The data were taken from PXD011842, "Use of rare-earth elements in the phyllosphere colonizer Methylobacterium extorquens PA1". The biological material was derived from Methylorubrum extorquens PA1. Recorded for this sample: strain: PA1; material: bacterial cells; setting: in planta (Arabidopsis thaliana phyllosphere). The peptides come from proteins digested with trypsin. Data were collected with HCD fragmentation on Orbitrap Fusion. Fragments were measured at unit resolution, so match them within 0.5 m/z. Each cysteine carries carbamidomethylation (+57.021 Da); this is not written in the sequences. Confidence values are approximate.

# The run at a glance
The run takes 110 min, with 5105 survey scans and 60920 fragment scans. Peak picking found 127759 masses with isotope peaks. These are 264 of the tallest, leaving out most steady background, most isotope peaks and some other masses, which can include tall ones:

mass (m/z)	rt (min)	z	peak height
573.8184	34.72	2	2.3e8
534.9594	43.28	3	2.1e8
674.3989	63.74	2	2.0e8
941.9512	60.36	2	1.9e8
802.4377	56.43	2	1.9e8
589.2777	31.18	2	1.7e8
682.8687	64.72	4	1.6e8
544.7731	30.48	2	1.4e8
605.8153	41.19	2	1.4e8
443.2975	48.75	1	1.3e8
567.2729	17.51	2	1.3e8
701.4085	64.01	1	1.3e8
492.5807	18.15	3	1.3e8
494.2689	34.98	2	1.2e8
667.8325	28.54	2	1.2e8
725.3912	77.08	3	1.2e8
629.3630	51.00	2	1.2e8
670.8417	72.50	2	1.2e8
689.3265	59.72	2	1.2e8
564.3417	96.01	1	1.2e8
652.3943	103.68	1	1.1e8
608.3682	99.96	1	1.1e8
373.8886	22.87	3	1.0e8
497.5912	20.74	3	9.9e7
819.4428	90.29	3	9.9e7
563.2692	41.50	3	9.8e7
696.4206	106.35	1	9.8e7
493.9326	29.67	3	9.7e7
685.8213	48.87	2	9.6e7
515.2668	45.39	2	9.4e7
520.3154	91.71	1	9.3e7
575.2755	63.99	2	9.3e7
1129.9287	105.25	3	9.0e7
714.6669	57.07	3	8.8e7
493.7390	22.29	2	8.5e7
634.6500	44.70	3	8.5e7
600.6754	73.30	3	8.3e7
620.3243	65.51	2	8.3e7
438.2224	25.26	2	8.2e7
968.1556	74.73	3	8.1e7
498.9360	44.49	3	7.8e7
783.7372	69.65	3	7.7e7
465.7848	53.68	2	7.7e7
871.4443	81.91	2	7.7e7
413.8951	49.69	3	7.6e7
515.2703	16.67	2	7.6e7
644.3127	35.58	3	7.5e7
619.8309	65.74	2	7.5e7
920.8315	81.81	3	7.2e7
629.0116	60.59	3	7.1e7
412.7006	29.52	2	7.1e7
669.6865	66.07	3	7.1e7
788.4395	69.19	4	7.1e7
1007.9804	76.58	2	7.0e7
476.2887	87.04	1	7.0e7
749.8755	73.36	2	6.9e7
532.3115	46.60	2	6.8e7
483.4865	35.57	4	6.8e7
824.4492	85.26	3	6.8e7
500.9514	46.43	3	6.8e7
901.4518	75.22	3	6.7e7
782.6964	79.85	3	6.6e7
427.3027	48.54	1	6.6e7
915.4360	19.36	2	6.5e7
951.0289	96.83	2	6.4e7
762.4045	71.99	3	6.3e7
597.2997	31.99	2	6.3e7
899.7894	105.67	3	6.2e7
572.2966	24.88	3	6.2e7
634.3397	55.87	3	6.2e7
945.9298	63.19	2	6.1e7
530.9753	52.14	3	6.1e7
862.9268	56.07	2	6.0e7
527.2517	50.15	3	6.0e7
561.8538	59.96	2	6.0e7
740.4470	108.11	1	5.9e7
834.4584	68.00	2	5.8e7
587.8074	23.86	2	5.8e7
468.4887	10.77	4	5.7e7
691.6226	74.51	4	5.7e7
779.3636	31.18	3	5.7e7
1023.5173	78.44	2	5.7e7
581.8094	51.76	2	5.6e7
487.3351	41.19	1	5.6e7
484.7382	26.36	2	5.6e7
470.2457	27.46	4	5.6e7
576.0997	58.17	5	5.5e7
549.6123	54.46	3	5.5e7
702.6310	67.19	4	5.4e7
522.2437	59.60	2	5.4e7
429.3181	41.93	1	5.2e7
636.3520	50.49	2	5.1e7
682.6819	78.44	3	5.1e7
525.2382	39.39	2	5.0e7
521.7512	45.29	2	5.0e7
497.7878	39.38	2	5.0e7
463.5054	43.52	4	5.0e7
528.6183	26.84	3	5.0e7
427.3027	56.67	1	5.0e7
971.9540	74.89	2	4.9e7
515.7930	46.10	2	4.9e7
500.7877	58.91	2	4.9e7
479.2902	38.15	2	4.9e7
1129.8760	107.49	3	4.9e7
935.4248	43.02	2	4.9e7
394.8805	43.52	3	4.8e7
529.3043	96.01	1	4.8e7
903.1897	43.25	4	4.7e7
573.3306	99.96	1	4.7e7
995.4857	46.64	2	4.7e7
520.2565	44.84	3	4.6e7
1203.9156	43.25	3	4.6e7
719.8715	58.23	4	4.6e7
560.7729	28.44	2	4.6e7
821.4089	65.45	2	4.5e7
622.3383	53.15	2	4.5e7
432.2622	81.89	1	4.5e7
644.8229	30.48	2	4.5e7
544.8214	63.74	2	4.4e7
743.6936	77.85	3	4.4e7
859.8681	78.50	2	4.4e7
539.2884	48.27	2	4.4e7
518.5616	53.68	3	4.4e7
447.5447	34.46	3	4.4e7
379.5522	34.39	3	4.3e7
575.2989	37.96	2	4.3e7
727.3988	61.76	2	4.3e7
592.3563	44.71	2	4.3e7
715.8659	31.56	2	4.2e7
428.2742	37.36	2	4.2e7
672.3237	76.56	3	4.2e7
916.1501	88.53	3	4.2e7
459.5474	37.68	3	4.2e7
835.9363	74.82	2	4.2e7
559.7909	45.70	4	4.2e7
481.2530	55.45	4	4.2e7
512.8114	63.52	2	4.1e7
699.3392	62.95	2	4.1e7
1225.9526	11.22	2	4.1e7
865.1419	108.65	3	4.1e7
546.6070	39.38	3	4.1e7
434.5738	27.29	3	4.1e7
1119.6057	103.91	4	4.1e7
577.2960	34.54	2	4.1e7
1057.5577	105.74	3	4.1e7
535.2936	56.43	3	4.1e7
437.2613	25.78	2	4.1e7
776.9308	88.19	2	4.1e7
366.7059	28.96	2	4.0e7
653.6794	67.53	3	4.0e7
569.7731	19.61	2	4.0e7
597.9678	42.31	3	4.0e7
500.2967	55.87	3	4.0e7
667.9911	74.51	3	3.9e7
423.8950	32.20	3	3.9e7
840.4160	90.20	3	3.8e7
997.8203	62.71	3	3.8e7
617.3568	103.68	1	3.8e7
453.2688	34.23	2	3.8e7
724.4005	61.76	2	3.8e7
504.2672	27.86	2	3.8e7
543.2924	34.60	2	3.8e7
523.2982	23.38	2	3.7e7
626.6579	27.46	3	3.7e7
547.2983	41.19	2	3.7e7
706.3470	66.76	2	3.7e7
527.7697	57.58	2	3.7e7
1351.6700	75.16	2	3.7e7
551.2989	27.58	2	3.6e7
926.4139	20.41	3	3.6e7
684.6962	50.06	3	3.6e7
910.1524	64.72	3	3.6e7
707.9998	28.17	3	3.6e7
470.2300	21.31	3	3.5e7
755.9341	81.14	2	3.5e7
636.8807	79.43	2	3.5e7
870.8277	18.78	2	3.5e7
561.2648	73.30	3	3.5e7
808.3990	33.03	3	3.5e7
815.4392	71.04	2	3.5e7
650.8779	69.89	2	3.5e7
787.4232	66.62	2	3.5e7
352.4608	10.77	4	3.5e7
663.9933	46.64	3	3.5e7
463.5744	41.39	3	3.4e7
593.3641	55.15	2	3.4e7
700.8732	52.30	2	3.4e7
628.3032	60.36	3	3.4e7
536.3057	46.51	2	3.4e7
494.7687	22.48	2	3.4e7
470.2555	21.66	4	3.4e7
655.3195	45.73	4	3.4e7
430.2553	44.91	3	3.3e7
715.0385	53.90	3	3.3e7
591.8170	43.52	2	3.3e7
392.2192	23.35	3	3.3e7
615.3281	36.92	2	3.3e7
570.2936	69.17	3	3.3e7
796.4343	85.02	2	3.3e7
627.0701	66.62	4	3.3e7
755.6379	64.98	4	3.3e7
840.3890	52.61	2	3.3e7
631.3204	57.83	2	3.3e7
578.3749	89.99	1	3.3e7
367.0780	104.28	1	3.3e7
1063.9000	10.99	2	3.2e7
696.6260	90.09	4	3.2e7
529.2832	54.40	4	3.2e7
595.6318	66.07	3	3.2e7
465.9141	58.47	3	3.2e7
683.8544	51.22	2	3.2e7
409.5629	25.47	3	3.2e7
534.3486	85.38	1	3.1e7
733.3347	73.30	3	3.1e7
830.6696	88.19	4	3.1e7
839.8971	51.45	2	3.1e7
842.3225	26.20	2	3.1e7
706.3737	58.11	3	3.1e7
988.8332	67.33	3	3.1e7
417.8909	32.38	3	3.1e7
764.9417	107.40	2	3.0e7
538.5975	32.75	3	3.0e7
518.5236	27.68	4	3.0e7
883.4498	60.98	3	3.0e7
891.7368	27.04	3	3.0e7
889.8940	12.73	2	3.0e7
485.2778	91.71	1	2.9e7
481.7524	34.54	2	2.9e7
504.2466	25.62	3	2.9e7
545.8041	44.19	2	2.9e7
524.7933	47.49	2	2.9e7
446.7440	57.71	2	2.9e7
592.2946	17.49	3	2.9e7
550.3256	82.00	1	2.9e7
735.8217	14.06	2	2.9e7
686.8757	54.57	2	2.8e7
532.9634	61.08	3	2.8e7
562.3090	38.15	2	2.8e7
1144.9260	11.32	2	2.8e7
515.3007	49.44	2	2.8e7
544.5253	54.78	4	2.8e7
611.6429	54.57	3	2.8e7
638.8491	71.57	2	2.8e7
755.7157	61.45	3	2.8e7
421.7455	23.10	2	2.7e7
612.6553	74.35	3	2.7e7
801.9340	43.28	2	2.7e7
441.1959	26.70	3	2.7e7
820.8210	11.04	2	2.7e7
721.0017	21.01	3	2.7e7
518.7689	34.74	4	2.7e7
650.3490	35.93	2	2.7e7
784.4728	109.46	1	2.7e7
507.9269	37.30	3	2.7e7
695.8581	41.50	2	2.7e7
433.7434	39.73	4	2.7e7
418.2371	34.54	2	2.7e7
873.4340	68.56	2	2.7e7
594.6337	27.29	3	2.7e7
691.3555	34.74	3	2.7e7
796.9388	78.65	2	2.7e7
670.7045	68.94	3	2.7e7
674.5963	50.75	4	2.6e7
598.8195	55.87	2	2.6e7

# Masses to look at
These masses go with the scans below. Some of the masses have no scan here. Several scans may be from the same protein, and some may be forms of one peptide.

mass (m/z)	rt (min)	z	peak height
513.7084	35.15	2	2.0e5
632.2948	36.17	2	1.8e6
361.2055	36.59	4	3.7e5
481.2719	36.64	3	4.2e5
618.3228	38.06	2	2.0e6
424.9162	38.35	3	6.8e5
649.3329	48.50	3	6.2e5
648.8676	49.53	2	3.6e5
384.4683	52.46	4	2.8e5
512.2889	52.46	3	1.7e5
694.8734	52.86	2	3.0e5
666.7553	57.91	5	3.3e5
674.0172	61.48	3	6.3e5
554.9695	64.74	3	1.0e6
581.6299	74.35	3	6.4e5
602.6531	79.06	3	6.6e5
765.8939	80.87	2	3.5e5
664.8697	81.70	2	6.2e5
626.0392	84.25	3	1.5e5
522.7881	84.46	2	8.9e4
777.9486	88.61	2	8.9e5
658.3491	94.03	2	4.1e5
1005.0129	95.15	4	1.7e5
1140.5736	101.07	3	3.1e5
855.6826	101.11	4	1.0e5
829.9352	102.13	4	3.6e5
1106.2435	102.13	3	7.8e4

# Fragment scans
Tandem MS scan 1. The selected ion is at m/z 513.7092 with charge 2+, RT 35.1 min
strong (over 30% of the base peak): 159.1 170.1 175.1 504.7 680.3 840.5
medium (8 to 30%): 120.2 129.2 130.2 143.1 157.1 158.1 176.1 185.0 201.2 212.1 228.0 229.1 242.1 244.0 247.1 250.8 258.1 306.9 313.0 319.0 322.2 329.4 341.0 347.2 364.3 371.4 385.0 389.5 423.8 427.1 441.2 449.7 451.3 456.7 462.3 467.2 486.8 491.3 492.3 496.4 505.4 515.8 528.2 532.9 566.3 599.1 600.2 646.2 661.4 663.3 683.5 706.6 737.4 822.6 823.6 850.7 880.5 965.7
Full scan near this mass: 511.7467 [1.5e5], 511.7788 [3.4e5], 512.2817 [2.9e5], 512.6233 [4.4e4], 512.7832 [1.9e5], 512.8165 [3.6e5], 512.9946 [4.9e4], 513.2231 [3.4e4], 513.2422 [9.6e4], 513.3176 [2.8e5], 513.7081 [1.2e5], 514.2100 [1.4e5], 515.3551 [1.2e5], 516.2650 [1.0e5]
Peak labels:
m/z 120.2: imm(F)
m/z 157.1: y1-H2O
m/z 175.1: y1
m/z 322.2: y2
m/z 347.2: b2
m/z 451.3: y3
m/z 504.7: prec-H2O^2+
m/z 566.3: y4
m/z 663.3: y5-NH3
m/z 680.3: y5
m/z 840.5: y6
Candidate: WCNDEFR
Match confidence: 0.99

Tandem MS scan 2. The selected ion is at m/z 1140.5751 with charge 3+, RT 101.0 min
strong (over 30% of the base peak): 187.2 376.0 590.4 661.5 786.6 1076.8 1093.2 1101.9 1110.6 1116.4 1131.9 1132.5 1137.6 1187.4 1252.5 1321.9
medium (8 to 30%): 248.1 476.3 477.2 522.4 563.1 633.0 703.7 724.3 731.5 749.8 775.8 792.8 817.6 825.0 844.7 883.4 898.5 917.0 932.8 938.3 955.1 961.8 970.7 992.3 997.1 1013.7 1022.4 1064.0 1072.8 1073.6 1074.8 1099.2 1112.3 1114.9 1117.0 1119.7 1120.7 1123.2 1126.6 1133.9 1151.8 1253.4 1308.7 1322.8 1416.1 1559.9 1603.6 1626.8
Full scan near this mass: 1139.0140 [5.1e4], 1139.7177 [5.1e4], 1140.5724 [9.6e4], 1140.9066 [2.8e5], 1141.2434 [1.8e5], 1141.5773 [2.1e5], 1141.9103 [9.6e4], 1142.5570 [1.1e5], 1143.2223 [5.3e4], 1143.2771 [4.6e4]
Peak labels:
m/z 187.2: a2
m/z 248.1: y2
m/z 476.3: y4
m/z 590.4: b5
m/z 661.5: y13^2+
m/z 731.5: y7
m/z 1101.9: y22^2+
m/z 1119.7: b10
m/z 1252.5: y25^2+
m/z 1308.7: y26^2+
m/z 1321.9: y13
m/z 1322.8: y13 iso1
m/z 1416.1: y28^2+
m/z 1603.6: y31^2+
m/z 1626.8: y16
Candidate: TIPYDTLIMAVGSTTNDFGTPGVAEHAIALDTK
Match confidence: 0.90

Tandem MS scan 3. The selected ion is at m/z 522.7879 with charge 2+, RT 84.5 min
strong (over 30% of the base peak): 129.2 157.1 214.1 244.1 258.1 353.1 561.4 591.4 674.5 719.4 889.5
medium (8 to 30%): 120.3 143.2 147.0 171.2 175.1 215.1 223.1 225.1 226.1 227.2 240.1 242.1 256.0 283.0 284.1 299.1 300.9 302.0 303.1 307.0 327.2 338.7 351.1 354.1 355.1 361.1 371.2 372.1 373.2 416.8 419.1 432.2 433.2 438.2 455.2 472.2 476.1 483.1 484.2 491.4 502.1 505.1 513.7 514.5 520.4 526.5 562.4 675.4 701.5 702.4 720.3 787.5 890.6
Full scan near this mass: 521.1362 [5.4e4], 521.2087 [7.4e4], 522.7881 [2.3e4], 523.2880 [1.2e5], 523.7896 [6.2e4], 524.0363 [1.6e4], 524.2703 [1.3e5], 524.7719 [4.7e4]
Peak labels:
m/z 129.2: a1
m/z 157.1: b1
m/z 175.1: y1
m/z 240.1: b2-H2O
m/z 258.1: b2
m/z 353.1: b3-H2O
m/z 354.1: b3-H2O iso1
m/z 361.1: y3
m/z 371.2: b3
m/z 432.2: y4
m/z 561.4: y5
m/z 674.5: y6
m/z 787.5: y7
Candidate: [+43.0058]-ITLIEAADR
Match confidence: 0.85

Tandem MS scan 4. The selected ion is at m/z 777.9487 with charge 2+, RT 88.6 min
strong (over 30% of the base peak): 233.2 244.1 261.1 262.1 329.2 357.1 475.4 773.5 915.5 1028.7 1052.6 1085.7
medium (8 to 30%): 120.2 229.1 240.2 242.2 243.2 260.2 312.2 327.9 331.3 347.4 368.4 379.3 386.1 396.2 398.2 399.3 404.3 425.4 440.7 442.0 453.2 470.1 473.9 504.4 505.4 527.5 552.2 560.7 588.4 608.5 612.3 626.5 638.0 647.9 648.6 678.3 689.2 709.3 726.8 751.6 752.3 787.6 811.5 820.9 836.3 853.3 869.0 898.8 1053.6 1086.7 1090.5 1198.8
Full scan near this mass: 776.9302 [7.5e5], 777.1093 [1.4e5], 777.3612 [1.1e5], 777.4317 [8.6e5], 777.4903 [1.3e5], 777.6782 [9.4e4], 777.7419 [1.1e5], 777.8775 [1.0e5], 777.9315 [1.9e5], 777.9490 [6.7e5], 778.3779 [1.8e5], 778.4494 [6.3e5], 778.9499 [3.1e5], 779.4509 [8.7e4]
Peak labels:
m/z 242.2: y2-H2O
m/z 244.1: b3
m/z 260.2: y2
m/z 329.2: a4 or y3-H2O
m/z 347.4: y3
m/z 357.1: b4
m/z 404.3: y4
m/z 470.1: b5
m/z 475.4: y5
m/z 527.5: b6
m/z 588.4: y6
m/z 612.3: a7
m/z 787.6: y8
m/z 915.5: y9
m/z 1028.7: y10
m/z 1085.7: y11
m/z 1086.7: y11 iso1
m/z 1198.8: y12
Candidate: GADILGIQQAIAGSLK
Match confidence: 0.99

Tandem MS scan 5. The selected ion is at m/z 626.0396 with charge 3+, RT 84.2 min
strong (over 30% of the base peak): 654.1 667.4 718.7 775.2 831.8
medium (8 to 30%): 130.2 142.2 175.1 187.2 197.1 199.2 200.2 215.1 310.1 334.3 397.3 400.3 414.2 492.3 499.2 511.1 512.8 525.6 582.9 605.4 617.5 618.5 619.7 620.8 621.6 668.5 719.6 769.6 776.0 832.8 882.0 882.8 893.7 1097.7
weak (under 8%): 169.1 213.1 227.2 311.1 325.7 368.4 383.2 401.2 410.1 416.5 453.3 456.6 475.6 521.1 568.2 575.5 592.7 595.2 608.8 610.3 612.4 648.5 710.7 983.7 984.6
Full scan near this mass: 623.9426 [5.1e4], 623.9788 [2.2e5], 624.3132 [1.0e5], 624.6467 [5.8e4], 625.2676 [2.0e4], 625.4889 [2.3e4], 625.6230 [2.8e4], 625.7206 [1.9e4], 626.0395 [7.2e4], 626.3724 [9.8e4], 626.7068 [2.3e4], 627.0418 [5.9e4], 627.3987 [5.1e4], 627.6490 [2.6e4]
Peak labels:
m/z 175.1: y1
m/z 187.2: a2
m/z 197.1: b2-H2O
m/z 215.1: b2
m/z 310.1: b3-H2O
m/z 334.3: y6^2+
m/z 400.3: y3
m/z 414.2: b8^2+
m/z 492.3: b9^2+
m/z 499.2: y4
m/z 525.6: y9^2+
m/z 582.9: y10^2+
m/z 605.4: b11^2+
m/z 618.5: y11^2+
m/z 654.1: y12^2+ or b12^2+
m/z 667.4: y6
m/z 718.7: y13^2+
m/z 775.2: y14^2+
m/z 831.8: y15^2+
m/z 882.0: y16^2+
m/z 893.7: y8
m/z 983.7: b9
Candidate: ITLIEAADRILPAVPQR
Match confidence: 0.99

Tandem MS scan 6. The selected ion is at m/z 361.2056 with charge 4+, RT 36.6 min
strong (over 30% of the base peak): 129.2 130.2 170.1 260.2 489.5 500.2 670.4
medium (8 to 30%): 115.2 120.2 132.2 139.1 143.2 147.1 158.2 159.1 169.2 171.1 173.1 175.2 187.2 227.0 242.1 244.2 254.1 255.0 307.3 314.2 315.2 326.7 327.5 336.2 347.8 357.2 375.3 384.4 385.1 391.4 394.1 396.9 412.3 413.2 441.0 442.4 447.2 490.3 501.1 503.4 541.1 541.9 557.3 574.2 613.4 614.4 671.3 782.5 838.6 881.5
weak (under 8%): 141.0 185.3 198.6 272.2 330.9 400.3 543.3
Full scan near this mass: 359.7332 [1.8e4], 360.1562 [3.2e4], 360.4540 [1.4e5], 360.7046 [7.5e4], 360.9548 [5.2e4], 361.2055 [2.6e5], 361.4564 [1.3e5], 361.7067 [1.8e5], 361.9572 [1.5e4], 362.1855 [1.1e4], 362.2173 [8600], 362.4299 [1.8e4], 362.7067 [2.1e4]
Peak labels:
m/z 129.2: y1-H2O
m/z 141.0: b2-H2O
m/z 147.1: y1
m/z 159.1: b2
m/z 244.2: a3
m/z 254.1: b3-H2O
m/z 260.2: y2
m/z 336.2: y6^2+
m/z 375.3: y3
m/z 394.1: y7^2+
m/z 503.4: y4
m/z 543.3: b5
m/z 557.3: y5-NH3
Candidate: TGLDRIDPAKDLK
Match confidence: 0.99

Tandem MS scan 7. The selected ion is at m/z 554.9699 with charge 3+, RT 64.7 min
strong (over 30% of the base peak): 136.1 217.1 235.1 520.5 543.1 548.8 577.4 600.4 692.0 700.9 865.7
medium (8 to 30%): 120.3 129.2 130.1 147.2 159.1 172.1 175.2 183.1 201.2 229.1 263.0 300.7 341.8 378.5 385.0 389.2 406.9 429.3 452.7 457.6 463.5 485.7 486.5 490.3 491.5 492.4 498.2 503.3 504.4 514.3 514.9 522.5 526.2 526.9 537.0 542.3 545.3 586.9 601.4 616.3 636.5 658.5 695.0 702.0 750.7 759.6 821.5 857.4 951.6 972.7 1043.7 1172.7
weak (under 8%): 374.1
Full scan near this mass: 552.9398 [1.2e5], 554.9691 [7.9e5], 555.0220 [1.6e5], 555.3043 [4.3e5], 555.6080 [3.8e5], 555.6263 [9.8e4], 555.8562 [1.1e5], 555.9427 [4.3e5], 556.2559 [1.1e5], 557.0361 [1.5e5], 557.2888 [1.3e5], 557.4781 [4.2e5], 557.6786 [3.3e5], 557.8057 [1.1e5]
Peak labels:
m/z 136.1: imm(Y)
m/z 147.2: y1
m/z 235.1: a2
m/z 263.0: b2
m/z 374.1: b3-H2O
m/z 389.2: y3
m/z 429.3: y7^2+
m/z 522.5: y9^2+
m/z 586.9: y10^2+
m/z 616.3: y5
m/z 636.5: y11^2+
m/z 692.0: y12-H2O^2+
m/z 700.9: y12^2+
m/z 750.7: y13^2+
m/z 857.4: y7
m/z 972.7: y8
m/z 1043.7: y9
m/z 1172.7: y10
Candidate: YVEVEADLKQVLEK
Match confidence: 0.99

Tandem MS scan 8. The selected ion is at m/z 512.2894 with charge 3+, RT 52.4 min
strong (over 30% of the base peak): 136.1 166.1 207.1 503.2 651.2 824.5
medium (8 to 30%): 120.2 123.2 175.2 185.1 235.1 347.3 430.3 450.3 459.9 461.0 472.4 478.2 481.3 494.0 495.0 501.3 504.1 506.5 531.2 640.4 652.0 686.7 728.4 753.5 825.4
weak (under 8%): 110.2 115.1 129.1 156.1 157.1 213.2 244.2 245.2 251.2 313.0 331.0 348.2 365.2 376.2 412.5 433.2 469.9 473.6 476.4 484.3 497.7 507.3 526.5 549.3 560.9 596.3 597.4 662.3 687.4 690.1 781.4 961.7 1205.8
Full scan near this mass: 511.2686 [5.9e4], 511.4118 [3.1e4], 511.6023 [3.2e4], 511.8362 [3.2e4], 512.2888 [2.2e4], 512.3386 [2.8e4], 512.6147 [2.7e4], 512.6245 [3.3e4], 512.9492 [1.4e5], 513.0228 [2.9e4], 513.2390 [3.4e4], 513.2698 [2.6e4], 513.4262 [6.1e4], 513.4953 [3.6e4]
Peak labels:
m/z 120.2: imm(F)
m/z 157.1: y1-H2O
m/z 166.1: y2^2+
m/z 175.2: y1
m/z 185.1: a2 or b3^2+
m/z 213.2: b2
m/z 461.0: y7-H2O^2+
m/z 469.9: y7^2+
m/z 484.3: b4
m/z 495.0: b8^2+
m/z 506.5: prec-H2O^3+
m/z 526.5: y8^2+
m/z 597.4: b5
m/z 728.4: b6
Candidate: VIRDLMIFTDRR
Match confidence: 0.99

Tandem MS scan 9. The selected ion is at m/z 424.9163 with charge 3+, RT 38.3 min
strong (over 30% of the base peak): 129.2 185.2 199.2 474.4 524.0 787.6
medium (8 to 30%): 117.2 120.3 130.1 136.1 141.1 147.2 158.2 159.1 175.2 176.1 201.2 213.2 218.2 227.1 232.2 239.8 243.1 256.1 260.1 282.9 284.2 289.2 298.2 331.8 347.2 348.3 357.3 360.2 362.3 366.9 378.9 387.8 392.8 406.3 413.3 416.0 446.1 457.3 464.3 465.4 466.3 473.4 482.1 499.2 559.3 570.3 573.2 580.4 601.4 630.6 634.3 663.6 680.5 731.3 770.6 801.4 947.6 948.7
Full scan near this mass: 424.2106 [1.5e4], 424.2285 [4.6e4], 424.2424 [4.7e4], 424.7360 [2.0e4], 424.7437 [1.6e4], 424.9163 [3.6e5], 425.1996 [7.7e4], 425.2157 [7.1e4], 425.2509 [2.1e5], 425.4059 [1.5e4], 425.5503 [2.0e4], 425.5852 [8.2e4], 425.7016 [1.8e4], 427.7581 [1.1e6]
Peak labels:
m/z 129.2: y1-H2O
m/z 147.2: y1
m/z 199.2: a2
m/z 201.2: y2-NH3 or y6^3+
m/z 218.2: y2
m/z 227.1: b2
m/z 289.2: y3
m/z 298.2: a3
m/z 360.2: y4
m/z 457.3: b8^2+
m/z 473.4: y5
m/z 474.4: y9^2+
m/z 524.0: y10^2+
m/z 580.4: y11^2+
m/z 601.4: y6
m/z 787.6: y8
m/z 947.6: y9
Candidate: LLVCADKIAAAK
Match confidence: 0.99

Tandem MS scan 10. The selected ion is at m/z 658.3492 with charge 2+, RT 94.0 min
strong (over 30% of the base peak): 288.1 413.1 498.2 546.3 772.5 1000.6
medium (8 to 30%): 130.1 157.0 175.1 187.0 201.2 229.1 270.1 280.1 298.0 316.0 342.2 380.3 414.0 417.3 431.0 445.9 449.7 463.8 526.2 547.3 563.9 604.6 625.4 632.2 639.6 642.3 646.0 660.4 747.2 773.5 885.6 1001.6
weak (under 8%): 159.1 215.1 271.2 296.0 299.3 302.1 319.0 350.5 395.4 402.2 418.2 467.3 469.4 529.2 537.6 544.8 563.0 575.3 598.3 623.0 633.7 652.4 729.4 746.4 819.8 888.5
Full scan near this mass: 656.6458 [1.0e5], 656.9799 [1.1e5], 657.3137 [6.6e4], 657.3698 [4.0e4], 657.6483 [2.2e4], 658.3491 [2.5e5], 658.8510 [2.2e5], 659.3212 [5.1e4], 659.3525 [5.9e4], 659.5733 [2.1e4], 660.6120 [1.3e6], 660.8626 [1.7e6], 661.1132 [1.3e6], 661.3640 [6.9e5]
Peak labels:
m/z 157.0: y1-H2O
m/z 159.1: imm(W)
m/z 175.1: y1
m/z 270.1: y2-H2O
m/z 288.1: y2 or a2
m/z 298.0: b2-H2O
m/z 316.0: b2
m/z 413.1: b3-H2O
m/z 414.0: b3-H2O iso1
m/z 417.3: y3
m/z 418.2: y3 iso1
m/z 431.0: b3
m/z 526.2: b4-H2O
m/z 529.2: y4-NH3
m/z 546.3: y4
m/z 547.3: y4 iso1
m/z 642.3: y5-NH3
m/z 772.5: y6
m/z 773.5: y6 iso1
m/z 885.6: y7
m/z 1000.6: y8
m/z 1001.6: y8 iso1
Candidate: EWDILIEELR
Match confidence: 0.99

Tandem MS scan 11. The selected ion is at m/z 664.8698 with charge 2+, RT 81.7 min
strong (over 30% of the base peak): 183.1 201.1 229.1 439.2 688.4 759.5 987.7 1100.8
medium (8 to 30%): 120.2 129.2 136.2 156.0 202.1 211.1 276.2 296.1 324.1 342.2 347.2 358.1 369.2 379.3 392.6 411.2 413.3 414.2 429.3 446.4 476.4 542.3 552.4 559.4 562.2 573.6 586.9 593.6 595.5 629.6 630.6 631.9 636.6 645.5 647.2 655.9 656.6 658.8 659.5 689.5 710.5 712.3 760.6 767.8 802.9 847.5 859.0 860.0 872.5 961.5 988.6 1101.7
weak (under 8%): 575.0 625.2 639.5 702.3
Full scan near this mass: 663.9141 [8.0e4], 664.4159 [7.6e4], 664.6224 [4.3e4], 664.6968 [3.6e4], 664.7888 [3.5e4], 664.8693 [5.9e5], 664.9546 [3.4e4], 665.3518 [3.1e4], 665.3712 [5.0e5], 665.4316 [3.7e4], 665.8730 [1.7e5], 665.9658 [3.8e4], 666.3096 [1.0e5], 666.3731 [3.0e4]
Peak labels:
m/z 129.2: y1-H2O
m/z 201.1: a2
m/z 211.1: b2-H2O
m/z 229.1: b2
m/z 276.2: y2
m/z 342.2: b3
m/z 347.2: y3
m/z 429.3: a4 or y4-NH3
m/z 439.2: b4-H2O
m/z 446.4: y4
m/z 552.4: b5-H2O
m/z 559.4: y5
m/z 655.9: prec-H2O^2+
m/z 688.4: y6
m/z 689.5: y6 iso1
m/z 759.5: y7
m/z 760.6: y7 iso1
m/z 872.5: y8
m/z 987.7: y9
m/z 988.6: y9 iso1
m/z 1100.8: y10
m/z 1101.7: y10 iso1
Candidate: EVIDLAEIVAEK
Match confidence: 0.99

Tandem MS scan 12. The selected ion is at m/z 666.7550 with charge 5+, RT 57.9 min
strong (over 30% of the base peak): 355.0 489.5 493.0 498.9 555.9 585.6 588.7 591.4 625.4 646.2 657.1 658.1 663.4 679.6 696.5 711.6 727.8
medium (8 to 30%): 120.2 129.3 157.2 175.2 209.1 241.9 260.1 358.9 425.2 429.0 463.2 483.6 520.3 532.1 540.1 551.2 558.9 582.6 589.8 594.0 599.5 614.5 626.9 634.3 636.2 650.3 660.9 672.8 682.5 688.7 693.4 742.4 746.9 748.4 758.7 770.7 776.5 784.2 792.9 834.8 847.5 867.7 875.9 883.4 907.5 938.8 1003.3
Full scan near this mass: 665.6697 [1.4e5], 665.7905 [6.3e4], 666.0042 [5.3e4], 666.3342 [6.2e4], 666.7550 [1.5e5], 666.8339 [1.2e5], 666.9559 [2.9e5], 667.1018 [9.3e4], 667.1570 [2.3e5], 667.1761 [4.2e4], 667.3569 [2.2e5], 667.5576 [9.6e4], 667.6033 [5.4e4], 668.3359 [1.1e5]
Peak labels:
m/z 175.2: y1
m/z 209.1: b2
m/z 425.2: y3
m/z 555.9: b16^3+
m/z 558.9: b11^2+
m/z 599.5: y11^2+
m/z 625.4: y5
m/z 679.6: b13^2+
m/z 696.5: y6
m/z 784.2: y16^2+
m/z 1003.3: b20^2+
Candidate: AHTQDGPVRPGQLHVAVIGAGATGTELAAELHR
Match confidence: 0.99

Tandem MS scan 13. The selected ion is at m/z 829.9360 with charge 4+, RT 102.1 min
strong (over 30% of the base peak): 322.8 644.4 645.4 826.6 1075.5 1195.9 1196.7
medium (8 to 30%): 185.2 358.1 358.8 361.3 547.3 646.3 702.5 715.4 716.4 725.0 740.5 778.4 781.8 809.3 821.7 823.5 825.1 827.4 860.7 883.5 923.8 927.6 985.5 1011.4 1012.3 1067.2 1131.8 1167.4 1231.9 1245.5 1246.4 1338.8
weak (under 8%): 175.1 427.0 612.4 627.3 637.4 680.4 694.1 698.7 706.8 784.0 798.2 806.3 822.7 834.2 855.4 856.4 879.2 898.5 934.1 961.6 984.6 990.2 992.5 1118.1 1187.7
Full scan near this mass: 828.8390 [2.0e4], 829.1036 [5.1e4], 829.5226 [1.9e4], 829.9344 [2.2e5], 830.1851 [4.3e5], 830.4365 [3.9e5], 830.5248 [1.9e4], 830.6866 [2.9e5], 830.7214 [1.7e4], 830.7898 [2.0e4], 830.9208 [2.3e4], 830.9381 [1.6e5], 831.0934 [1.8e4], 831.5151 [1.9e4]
Peak labels:
m/z 175.1: y1
m/z 322.8: y6^2+
m/z 361.3: y3
m/z 547.3: y5
m/z 627.3: y6-NH3
m/z 644.4: y6
m/z 645.4: y6 iso1
m/z 715.4: y7
m/z 834.2: y16^2+
m/z 879.2: y26^3+
m/z 898.5: y17^2+
m/z 927.6: y9
m/z 984.6: y10
m/z 1011.4: b20^2+
m/z 1012.3: y30^3+
m/z 1075.5: b21^2+
m/z 1131.8: b22^2+
m/z 1167.4: b23^2+
m/z 1195.9: b24^2+
m/z 1245.5: b25^2+
Candidate: GLLDGLLGHGSDLSADEVDRQLAGVLAPGESVR
Match confidence: 0.99

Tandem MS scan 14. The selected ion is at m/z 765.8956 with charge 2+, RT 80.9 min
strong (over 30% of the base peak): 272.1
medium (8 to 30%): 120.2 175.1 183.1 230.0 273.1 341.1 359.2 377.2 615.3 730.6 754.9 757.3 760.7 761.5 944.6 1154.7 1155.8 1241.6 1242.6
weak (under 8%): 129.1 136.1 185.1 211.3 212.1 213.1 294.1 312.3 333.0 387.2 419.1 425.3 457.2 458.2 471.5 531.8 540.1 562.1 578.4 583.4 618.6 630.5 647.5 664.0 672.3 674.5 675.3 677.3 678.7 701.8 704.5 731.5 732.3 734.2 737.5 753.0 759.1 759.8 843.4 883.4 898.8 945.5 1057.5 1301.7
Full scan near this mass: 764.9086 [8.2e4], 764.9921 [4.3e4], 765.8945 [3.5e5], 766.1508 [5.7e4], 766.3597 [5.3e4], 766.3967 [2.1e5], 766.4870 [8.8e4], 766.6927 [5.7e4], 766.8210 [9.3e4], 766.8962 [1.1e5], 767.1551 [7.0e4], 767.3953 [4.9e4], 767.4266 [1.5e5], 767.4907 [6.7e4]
Peak labels:
m/z 120.2: imm(F)
m/z 175.1: y1
m/z 212.1: b2-H2O
m/z 230.0: b2
m/z 272.1: y2
m/z 359.2: b3-H2O
m/z 377.2: b3
m/z 387.2: y3
m/z 457.2: b4-NH3
m/z 615.3: y5
m/z 730.6: y6
m/z 731.5: y6 iso1
m/z 843.4: y7
m/z 944.6: y8
m/z 945.5: y8 iso1
m/z 1057.5: y9
m/z 1154.7: y10
m/z 1155.8: y10 iso1
m/z 1241.6: b11-H2O
m/z 1301.7: y11
Candidate: QTFPITLDLDDPR
Match confidence: 0.99

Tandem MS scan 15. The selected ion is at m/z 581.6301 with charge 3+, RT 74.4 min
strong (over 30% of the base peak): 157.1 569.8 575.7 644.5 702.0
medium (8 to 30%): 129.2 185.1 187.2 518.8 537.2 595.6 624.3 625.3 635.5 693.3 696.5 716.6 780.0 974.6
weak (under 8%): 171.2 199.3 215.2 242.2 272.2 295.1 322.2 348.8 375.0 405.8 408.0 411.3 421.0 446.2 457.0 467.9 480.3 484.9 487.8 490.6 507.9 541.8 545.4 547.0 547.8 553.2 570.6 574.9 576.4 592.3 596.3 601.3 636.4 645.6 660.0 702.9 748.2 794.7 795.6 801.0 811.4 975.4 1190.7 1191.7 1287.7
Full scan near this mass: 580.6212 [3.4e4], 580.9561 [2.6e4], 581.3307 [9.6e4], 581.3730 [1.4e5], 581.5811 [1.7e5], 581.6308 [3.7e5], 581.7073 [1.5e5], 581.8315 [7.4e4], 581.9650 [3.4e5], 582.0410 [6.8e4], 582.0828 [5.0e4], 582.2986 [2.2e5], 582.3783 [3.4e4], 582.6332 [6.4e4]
Peak labels:
m/z 157.1: a2 or y1-H2O
m/z 185.1: b2
m/z 242.2: b3
m/z 322.2: y2
m/z 348.8: y5^2+
m/z 487.8: y7^2+
m/z 545.4: y8^2+
m/z 553.2: b6
m/z 575.7: prec-H2O^3+
m/z 595.6: y9^2+
m/z 635.5: y10-H2O^2+
m/z 644.5: y10^2+
m/z 693.3: y11-H2O^2+ or y11-NH3^2+
m/z 696.5: y5
m/z 702.0: y11^2+
m/z 780.0: y13^2+
m/z 811.4: y6
m/z 974.6: y7
m/z 1190.7: y9
m/z 1191.7: y9 iso1
m/z 1287.7: y10
Candidate: ALGVDPTDYDFKVFR
Match confidence: 0.99

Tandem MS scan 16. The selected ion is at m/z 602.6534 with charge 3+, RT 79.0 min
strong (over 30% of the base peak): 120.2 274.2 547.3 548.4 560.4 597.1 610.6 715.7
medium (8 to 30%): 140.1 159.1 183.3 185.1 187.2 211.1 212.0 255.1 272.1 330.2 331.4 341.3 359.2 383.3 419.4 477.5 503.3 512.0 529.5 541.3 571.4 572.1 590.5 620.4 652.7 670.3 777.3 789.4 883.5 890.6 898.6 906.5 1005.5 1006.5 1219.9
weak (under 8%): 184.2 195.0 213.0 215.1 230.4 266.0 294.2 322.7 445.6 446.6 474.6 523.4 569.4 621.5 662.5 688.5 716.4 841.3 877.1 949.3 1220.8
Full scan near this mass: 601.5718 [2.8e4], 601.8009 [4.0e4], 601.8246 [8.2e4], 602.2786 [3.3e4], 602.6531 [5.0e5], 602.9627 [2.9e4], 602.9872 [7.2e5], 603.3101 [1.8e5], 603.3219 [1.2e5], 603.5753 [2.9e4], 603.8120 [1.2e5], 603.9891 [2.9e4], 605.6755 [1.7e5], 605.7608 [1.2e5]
Compared with scan 14, the neutral mass is about 275.16 Da heavier. Shifted by that mass: that scan's y2 to 547.3 (y4 here), y3 to 662.5 (y5 here), y5 to 890.6 (y7 here), y6 to 1005.5 (y8 here).
Peak labels:
m/z 120.2: imm(F)
m/z 274.2: y4^2+
m/z 294.2: y2
m/z 359.2: b3-H2O
m/z 477.5: y12^3+
m/z 503.3: y8^2+
m/z 547.3: y4
m/z 569.4: b5-H2O
m/z 597.1: prec-H2O^3+
m/z 610.6: y10^2+
m/z 662.5: y5
m/z 688.5: b6
m/z 715.7: y12^2+
m/z 777.3: y6
m/z 789.4: y13^2+
m/z 890.6: y7
m/z 898.6: b8-H2O
m/z 1005.5: y8
m/z 1006.5: y8 iso1
Candidate: QTFPITLDLDDPRFK
Match confidence: 0.99

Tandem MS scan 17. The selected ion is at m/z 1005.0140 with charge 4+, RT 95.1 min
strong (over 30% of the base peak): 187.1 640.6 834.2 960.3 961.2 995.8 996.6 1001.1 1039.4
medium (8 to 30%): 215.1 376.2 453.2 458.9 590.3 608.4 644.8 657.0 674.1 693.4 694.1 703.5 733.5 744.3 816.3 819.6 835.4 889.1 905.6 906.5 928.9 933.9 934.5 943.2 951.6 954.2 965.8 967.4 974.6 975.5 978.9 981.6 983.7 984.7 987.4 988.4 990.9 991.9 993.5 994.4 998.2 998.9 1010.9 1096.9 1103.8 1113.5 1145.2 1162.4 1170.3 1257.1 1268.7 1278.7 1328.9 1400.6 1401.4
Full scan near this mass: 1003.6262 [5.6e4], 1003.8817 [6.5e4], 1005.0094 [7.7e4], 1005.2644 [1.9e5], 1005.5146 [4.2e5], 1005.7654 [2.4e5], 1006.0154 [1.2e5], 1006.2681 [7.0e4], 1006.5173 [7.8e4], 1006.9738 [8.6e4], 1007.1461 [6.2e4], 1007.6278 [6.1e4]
Compared with scan 2, the neutral mass is about 597.32 Da heavier. Recurring here: that scan's b5. Shifted by that mass, divided by the ion's charge: scan 2's y7 to 1328.9 (y12 here), y22^2+ to 1400.6 (y27^2+ here).
Peak labels:
m/z 187.1: a2
m/z 215.1: b2
m/z 590.3: b5
m/z 693.4: y20^3+
m/z 733.5: y13^2+
m/z 744.3: y6
m/z 960.3: y8 or y18^2+
m/z 1010.9: y19^2+
m/z 1039.4: y20^2+
m/z 1170.3: y22^2+
m/z 1328.9: y12
m/z 1400.6: y27^2+
Candidate: TIPYDTLIMAVGSTTNDFGTPGVAEHAIALDTKEQALR
Match confidence: 0.90

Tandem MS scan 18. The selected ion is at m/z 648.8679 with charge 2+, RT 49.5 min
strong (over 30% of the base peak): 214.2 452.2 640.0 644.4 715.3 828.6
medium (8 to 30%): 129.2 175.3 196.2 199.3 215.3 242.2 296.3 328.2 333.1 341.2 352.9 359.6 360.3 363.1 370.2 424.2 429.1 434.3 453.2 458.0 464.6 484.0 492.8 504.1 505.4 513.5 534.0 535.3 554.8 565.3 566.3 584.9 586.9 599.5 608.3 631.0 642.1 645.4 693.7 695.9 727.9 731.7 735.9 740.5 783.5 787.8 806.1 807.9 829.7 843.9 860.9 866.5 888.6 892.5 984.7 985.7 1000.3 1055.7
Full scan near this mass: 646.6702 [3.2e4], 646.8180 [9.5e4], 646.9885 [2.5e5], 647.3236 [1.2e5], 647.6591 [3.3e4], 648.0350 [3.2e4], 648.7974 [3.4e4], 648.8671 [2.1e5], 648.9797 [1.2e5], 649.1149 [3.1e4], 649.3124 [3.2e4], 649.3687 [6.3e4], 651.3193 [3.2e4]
Against scan 13, the neutral mass is about 2019.99 Da lighter. Recurring here: that scan's y1, y6, y7 and y10.
Peak labels:
m/z 175.3: y1
m/z 214.2: a2
m/z 242.2: b2
m/z 296.3: b3-NH3
m/z 370.2: b4
m/z 452.2: b5-NH3
m/z 453.2: b5-NH3 iso1
m/z 492.8: y10^2+
m/z 584.9: y12^2+
m/z 640.0: prec-H2O^2+
m/z 644.4: y6
m/z 645.4: y6 iso1
m/z 715.3: y7
m/z 828.6: y8
m/z 829.7: y8 iso1
m/z 984.7: y10
m/z 985.7: y10 iso1
m/z 1055.7: y11
Candidate: QLAGVLAPGESVR
Match confidence: 0.99

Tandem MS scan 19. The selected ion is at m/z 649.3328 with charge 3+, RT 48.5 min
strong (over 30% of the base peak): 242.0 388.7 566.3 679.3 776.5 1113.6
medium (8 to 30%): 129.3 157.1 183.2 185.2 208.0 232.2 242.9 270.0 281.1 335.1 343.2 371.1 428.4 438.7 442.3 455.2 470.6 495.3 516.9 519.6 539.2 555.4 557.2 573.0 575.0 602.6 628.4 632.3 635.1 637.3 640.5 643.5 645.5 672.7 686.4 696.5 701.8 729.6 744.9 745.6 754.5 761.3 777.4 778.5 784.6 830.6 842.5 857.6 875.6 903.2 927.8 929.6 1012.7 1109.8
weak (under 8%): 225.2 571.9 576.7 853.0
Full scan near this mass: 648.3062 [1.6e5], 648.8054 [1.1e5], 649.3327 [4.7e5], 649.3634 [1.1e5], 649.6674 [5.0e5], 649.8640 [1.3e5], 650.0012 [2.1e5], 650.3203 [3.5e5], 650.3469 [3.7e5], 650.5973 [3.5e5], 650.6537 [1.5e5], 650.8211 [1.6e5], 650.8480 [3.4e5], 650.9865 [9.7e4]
Peak labels:
m/z 157.1: y1-H2O
m/z 225.2: b2-NH3
m/z 242.0: b2
m/z 335.1: y2
m/z 343.2: a3
m/z 371.1: b3
m/z 388.7: y6^2+
m/z 428.4: b8^2+
m/z 442.3: b4
m/z 495.3: y3
m/z 555.4: b5
m/z 566.3: y4
m/z 576.7: b11-H2O^2+
m/z 632.3: y11^2+
m/z 643.5: prec-H2O^3+
m/z 679.3: y5
m/z 696.5: y12^2+
m/z 776.5: y6
m/z 777.4: y6 iso1
m/z 784.6: b7
m/z 853.0: y15^2+
m/z 875.6: y7
Candidate: IQEALKTATDVPLACCR
Match confidence: 0.99

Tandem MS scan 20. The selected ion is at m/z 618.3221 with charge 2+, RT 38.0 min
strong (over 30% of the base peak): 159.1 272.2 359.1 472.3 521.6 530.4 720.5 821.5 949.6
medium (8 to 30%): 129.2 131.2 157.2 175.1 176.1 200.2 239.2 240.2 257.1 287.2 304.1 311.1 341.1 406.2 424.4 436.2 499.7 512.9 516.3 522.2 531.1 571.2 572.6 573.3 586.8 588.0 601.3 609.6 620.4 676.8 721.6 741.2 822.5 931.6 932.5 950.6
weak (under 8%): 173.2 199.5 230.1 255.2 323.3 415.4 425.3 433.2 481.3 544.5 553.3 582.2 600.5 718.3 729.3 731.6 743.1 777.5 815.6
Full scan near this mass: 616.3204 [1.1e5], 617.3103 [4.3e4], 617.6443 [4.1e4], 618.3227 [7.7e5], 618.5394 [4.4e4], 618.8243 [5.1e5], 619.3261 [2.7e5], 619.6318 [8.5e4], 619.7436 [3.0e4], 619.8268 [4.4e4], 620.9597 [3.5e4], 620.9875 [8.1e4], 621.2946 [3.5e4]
Peak labels:
m/z 131.2: a2
m/z 157.2: y1-H2O
m/z 159.1: b2
m/z 175.1: y1
m/z 255.2: y2-NH3
m/z 272.2: y2
m/z 287.2: b3
m/z 359.1: y3
m/z 415.4: b4
m/z 472.3: y4
m/z 516.3: b5
m/z 530.4: y9-H2O^2+
m/z 609.6: prec-H2O^2+
m/z 720.5: y6
m/z 721.6: y6 iso1
m/z 821.5: y7
m/z 822.5: y7 iso1
m/z 932.5: y8-NH3
m/z 949.6: y8
m/z 950.6: y8 iso1
Candidate: SAQQTTFLSPR
Match confidence: 0.99

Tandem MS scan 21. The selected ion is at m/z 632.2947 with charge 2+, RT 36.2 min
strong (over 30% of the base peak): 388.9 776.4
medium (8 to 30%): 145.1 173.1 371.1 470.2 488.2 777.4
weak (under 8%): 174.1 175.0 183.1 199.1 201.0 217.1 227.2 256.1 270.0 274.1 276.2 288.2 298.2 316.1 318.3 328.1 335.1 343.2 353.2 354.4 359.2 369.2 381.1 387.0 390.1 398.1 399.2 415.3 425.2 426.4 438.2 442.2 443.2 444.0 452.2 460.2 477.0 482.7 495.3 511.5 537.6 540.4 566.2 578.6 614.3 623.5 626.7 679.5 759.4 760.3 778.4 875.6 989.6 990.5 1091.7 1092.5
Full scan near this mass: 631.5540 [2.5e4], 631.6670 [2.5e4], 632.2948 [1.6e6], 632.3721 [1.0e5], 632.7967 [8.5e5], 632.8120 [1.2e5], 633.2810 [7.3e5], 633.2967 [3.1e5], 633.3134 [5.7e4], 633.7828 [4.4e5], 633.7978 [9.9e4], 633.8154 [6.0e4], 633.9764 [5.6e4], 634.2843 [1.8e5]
Against scan 19, the neutral mass is about 682.40 Da lighter. Recurring here: that scan's y2, y3, y4, y5, y6, y6^2+ and y7.
Peak labels:
m/z 145.1: a2
m/z 173.1: b2
m/z 256.1: b3-H2O
m/z 274.1: b3
m/z 335.1: y2
m/z 371.1: b4-H2O
m/z 388.9: y6^2+
m/z 470.2: b5-H2O
m/z 488.2: b5
m/z 495.3: y3
m/z 566.2: y4
m/z 623.5: prec-H2O^2+
m/z 679.5: y5
m/z 759.4: y6-NH3
m/z 760.3: y6-NH3 iso1
m/z 776.4: y6
m/z 777.4: y6 iso1
m/z 875.6: y7
m/z 990.5: y8
m/z 1091.7: y9
Candidate: TATDVPLACCR
Match confidence: 0.99

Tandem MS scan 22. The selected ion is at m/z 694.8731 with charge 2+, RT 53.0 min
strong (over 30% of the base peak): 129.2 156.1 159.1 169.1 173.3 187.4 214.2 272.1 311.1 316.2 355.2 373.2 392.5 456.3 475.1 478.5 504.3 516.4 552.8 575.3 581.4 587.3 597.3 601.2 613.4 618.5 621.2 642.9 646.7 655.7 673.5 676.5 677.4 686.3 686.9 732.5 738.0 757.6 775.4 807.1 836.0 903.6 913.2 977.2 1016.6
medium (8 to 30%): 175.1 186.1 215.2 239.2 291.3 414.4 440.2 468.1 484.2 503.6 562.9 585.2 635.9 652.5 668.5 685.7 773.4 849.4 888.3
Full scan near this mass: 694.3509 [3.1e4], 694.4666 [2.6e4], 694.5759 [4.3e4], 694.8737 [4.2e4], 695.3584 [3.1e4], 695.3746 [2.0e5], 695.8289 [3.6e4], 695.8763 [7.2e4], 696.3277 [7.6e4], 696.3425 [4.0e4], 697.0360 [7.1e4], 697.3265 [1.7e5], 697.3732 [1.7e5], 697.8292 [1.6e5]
Peak labels:
m/z 175.1: y1
m/z 272.1: b3
m/z 355.2: b4-H2O
m/z 373.2: b4
m/z 504.3: y4
m/z 575.3: y5
m/z 685.7: prec-H2O^2+
m/z 903.6: y8
m/z 1016.6: y9
Candidate: SIATIEQAAVETR
Match confidence: 0.98

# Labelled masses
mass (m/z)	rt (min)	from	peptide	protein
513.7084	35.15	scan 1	WCNDEFR	acsF
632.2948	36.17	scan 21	TATDVPLACCR	Methenyltetrahydrofolate cyclohydrolase (A0A1S1P9A3)
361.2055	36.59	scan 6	TGLDRIDPAKDLK	FAD-dependent oxidoreductase (A0A1S1P5P6)
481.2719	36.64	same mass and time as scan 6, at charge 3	TGLDRIDPAKDLK	FAD-dependent oxidoreductase (A0A1S1P5P6)
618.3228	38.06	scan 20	SAQQTTFLSPR	acsF
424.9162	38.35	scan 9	LLVCADKIAAAK	acsF
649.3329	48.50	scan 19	IQEALKTATDVPLACCR	Methenyltetrahydrofolate cyclohydrolase (A0A1S1P9A3)
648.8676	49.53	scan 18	QLAGVLAPGESVR	Cytoplasmic protein (A0A1S1NXG1)
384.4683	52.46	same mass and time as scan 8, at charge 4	VIRDLMIFTDRR	Cytoplasmic protein (A0A1S1NXG1)
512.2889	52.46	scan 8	VIRDLMIFTDRR	Cytoplasmic protein (A0A1S1NXG1)
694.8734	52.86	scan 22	SIATIEQAAVETR	Phosphate acetyltransferase (A0AAX3WIA1)
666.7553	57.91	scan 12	AHTQDGPVRPGQLHVAVIGAGATGTELAAELHR	FAD-dependent oxidoreductase (A0A1S1P5P6)
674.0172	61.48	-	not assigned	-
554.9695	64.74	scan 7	YVEVEADLKQVLEK	Methenyltetrahydrofolate cyclohydrolase (A0A1S1P9A3)
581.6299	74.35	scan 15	ALGVDPTDYDFKVFR	acsF
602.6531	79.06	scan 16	QTFPITLDLDDPRFK	acsF
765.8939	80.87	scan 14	QTFPITLDLDDPR	acsF
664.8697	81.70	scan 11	EVIDLAEIVAEK	Methenyltetrahydrofolate cyclohydrolase (A0A1S1P9A3)
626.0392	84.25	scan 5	ITLIEAADRILPAVPQR	FAD-dependent oxidoreductase (A0A1S1P5P6)
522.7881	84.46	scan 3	[+43.0058]-ITLIEAADR	FAD-dependent oxidoreductase (A0A1S1P5P6)
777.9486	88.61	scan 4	GADILGIQQAIAGSLK	Cytoplasmic protein (A0A1S1NXG1)
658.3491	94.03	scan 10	EWDILIEELR	acsF
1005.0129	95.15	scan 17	TIPYDTLIMAVGSTTNDFGTPGVAEHAIALDTKEQALR	FAD-dependent oxidoreductase (A0A1S1P5P6)
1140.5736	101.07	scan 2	TIPYDTLIMAVGSTTNDFGTPGVAEHAIALDTK	FAD-dependent oxidoreductase (A0A1S1P5P6)
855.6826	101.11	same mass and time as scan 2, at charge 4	TIPYDTLIMAVGSTTNDFGTPGVAEHAIALDTK	FAD-dependent oxidoreductase (A0A1S1P5P6)
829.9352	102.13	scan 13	GLLDGLLGHGSDLSADEVDRQLAGVLAPGESVR	Cytoplasmic protein (A0A1S1NXG1)
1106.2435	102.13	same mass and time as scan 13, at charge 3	GLLDGLLGHGSDLSADEVDRQLAGVLAPGESVR	Cytoplasmic protein (A0A1S1NXG1)

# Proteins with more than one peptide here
- Scans 1, 9, 10, 14, 15, 16 and 20: 7 peptides of Aerobic magnesium-protoporphyrin IX monomethyl ester [oxidative] cyclase (acsF, A0AAX3WH39, Methylorubrum extorquens). These scans cover residues 26-36, 56-65, 212-218, 266-280, 288-302 and 308-319 of its 364 residues.
- Scans 2, 3, 5, 6, 12 and 17: 6 peptides of FAD-dependent oxidoreductase (BK022_00440, A0A1S1P5P6, Methylorubrum extorquens). These scans cover residues 117-154, 166-198 and 206-235 of its 443 residues.
- Scans 4, 8, 13 and 18: 4 peptides of Cytoplasmic protein (BK022_19320, A0A1S1NXG1, Methylorubrum extorquens). These scans cover residues 2-34, 39-50 and 109-124 of its 124 residues.
- Scans 7, 11, 19 and 21: 4 peptides of Methenyltetrahydrofolate cyclohydrolase (BK022_03810, A0A1S1P9A3, Methylorubrum extorquens). These scans cover residues 51-64, 107-123 and 127-138 of its 208 residues.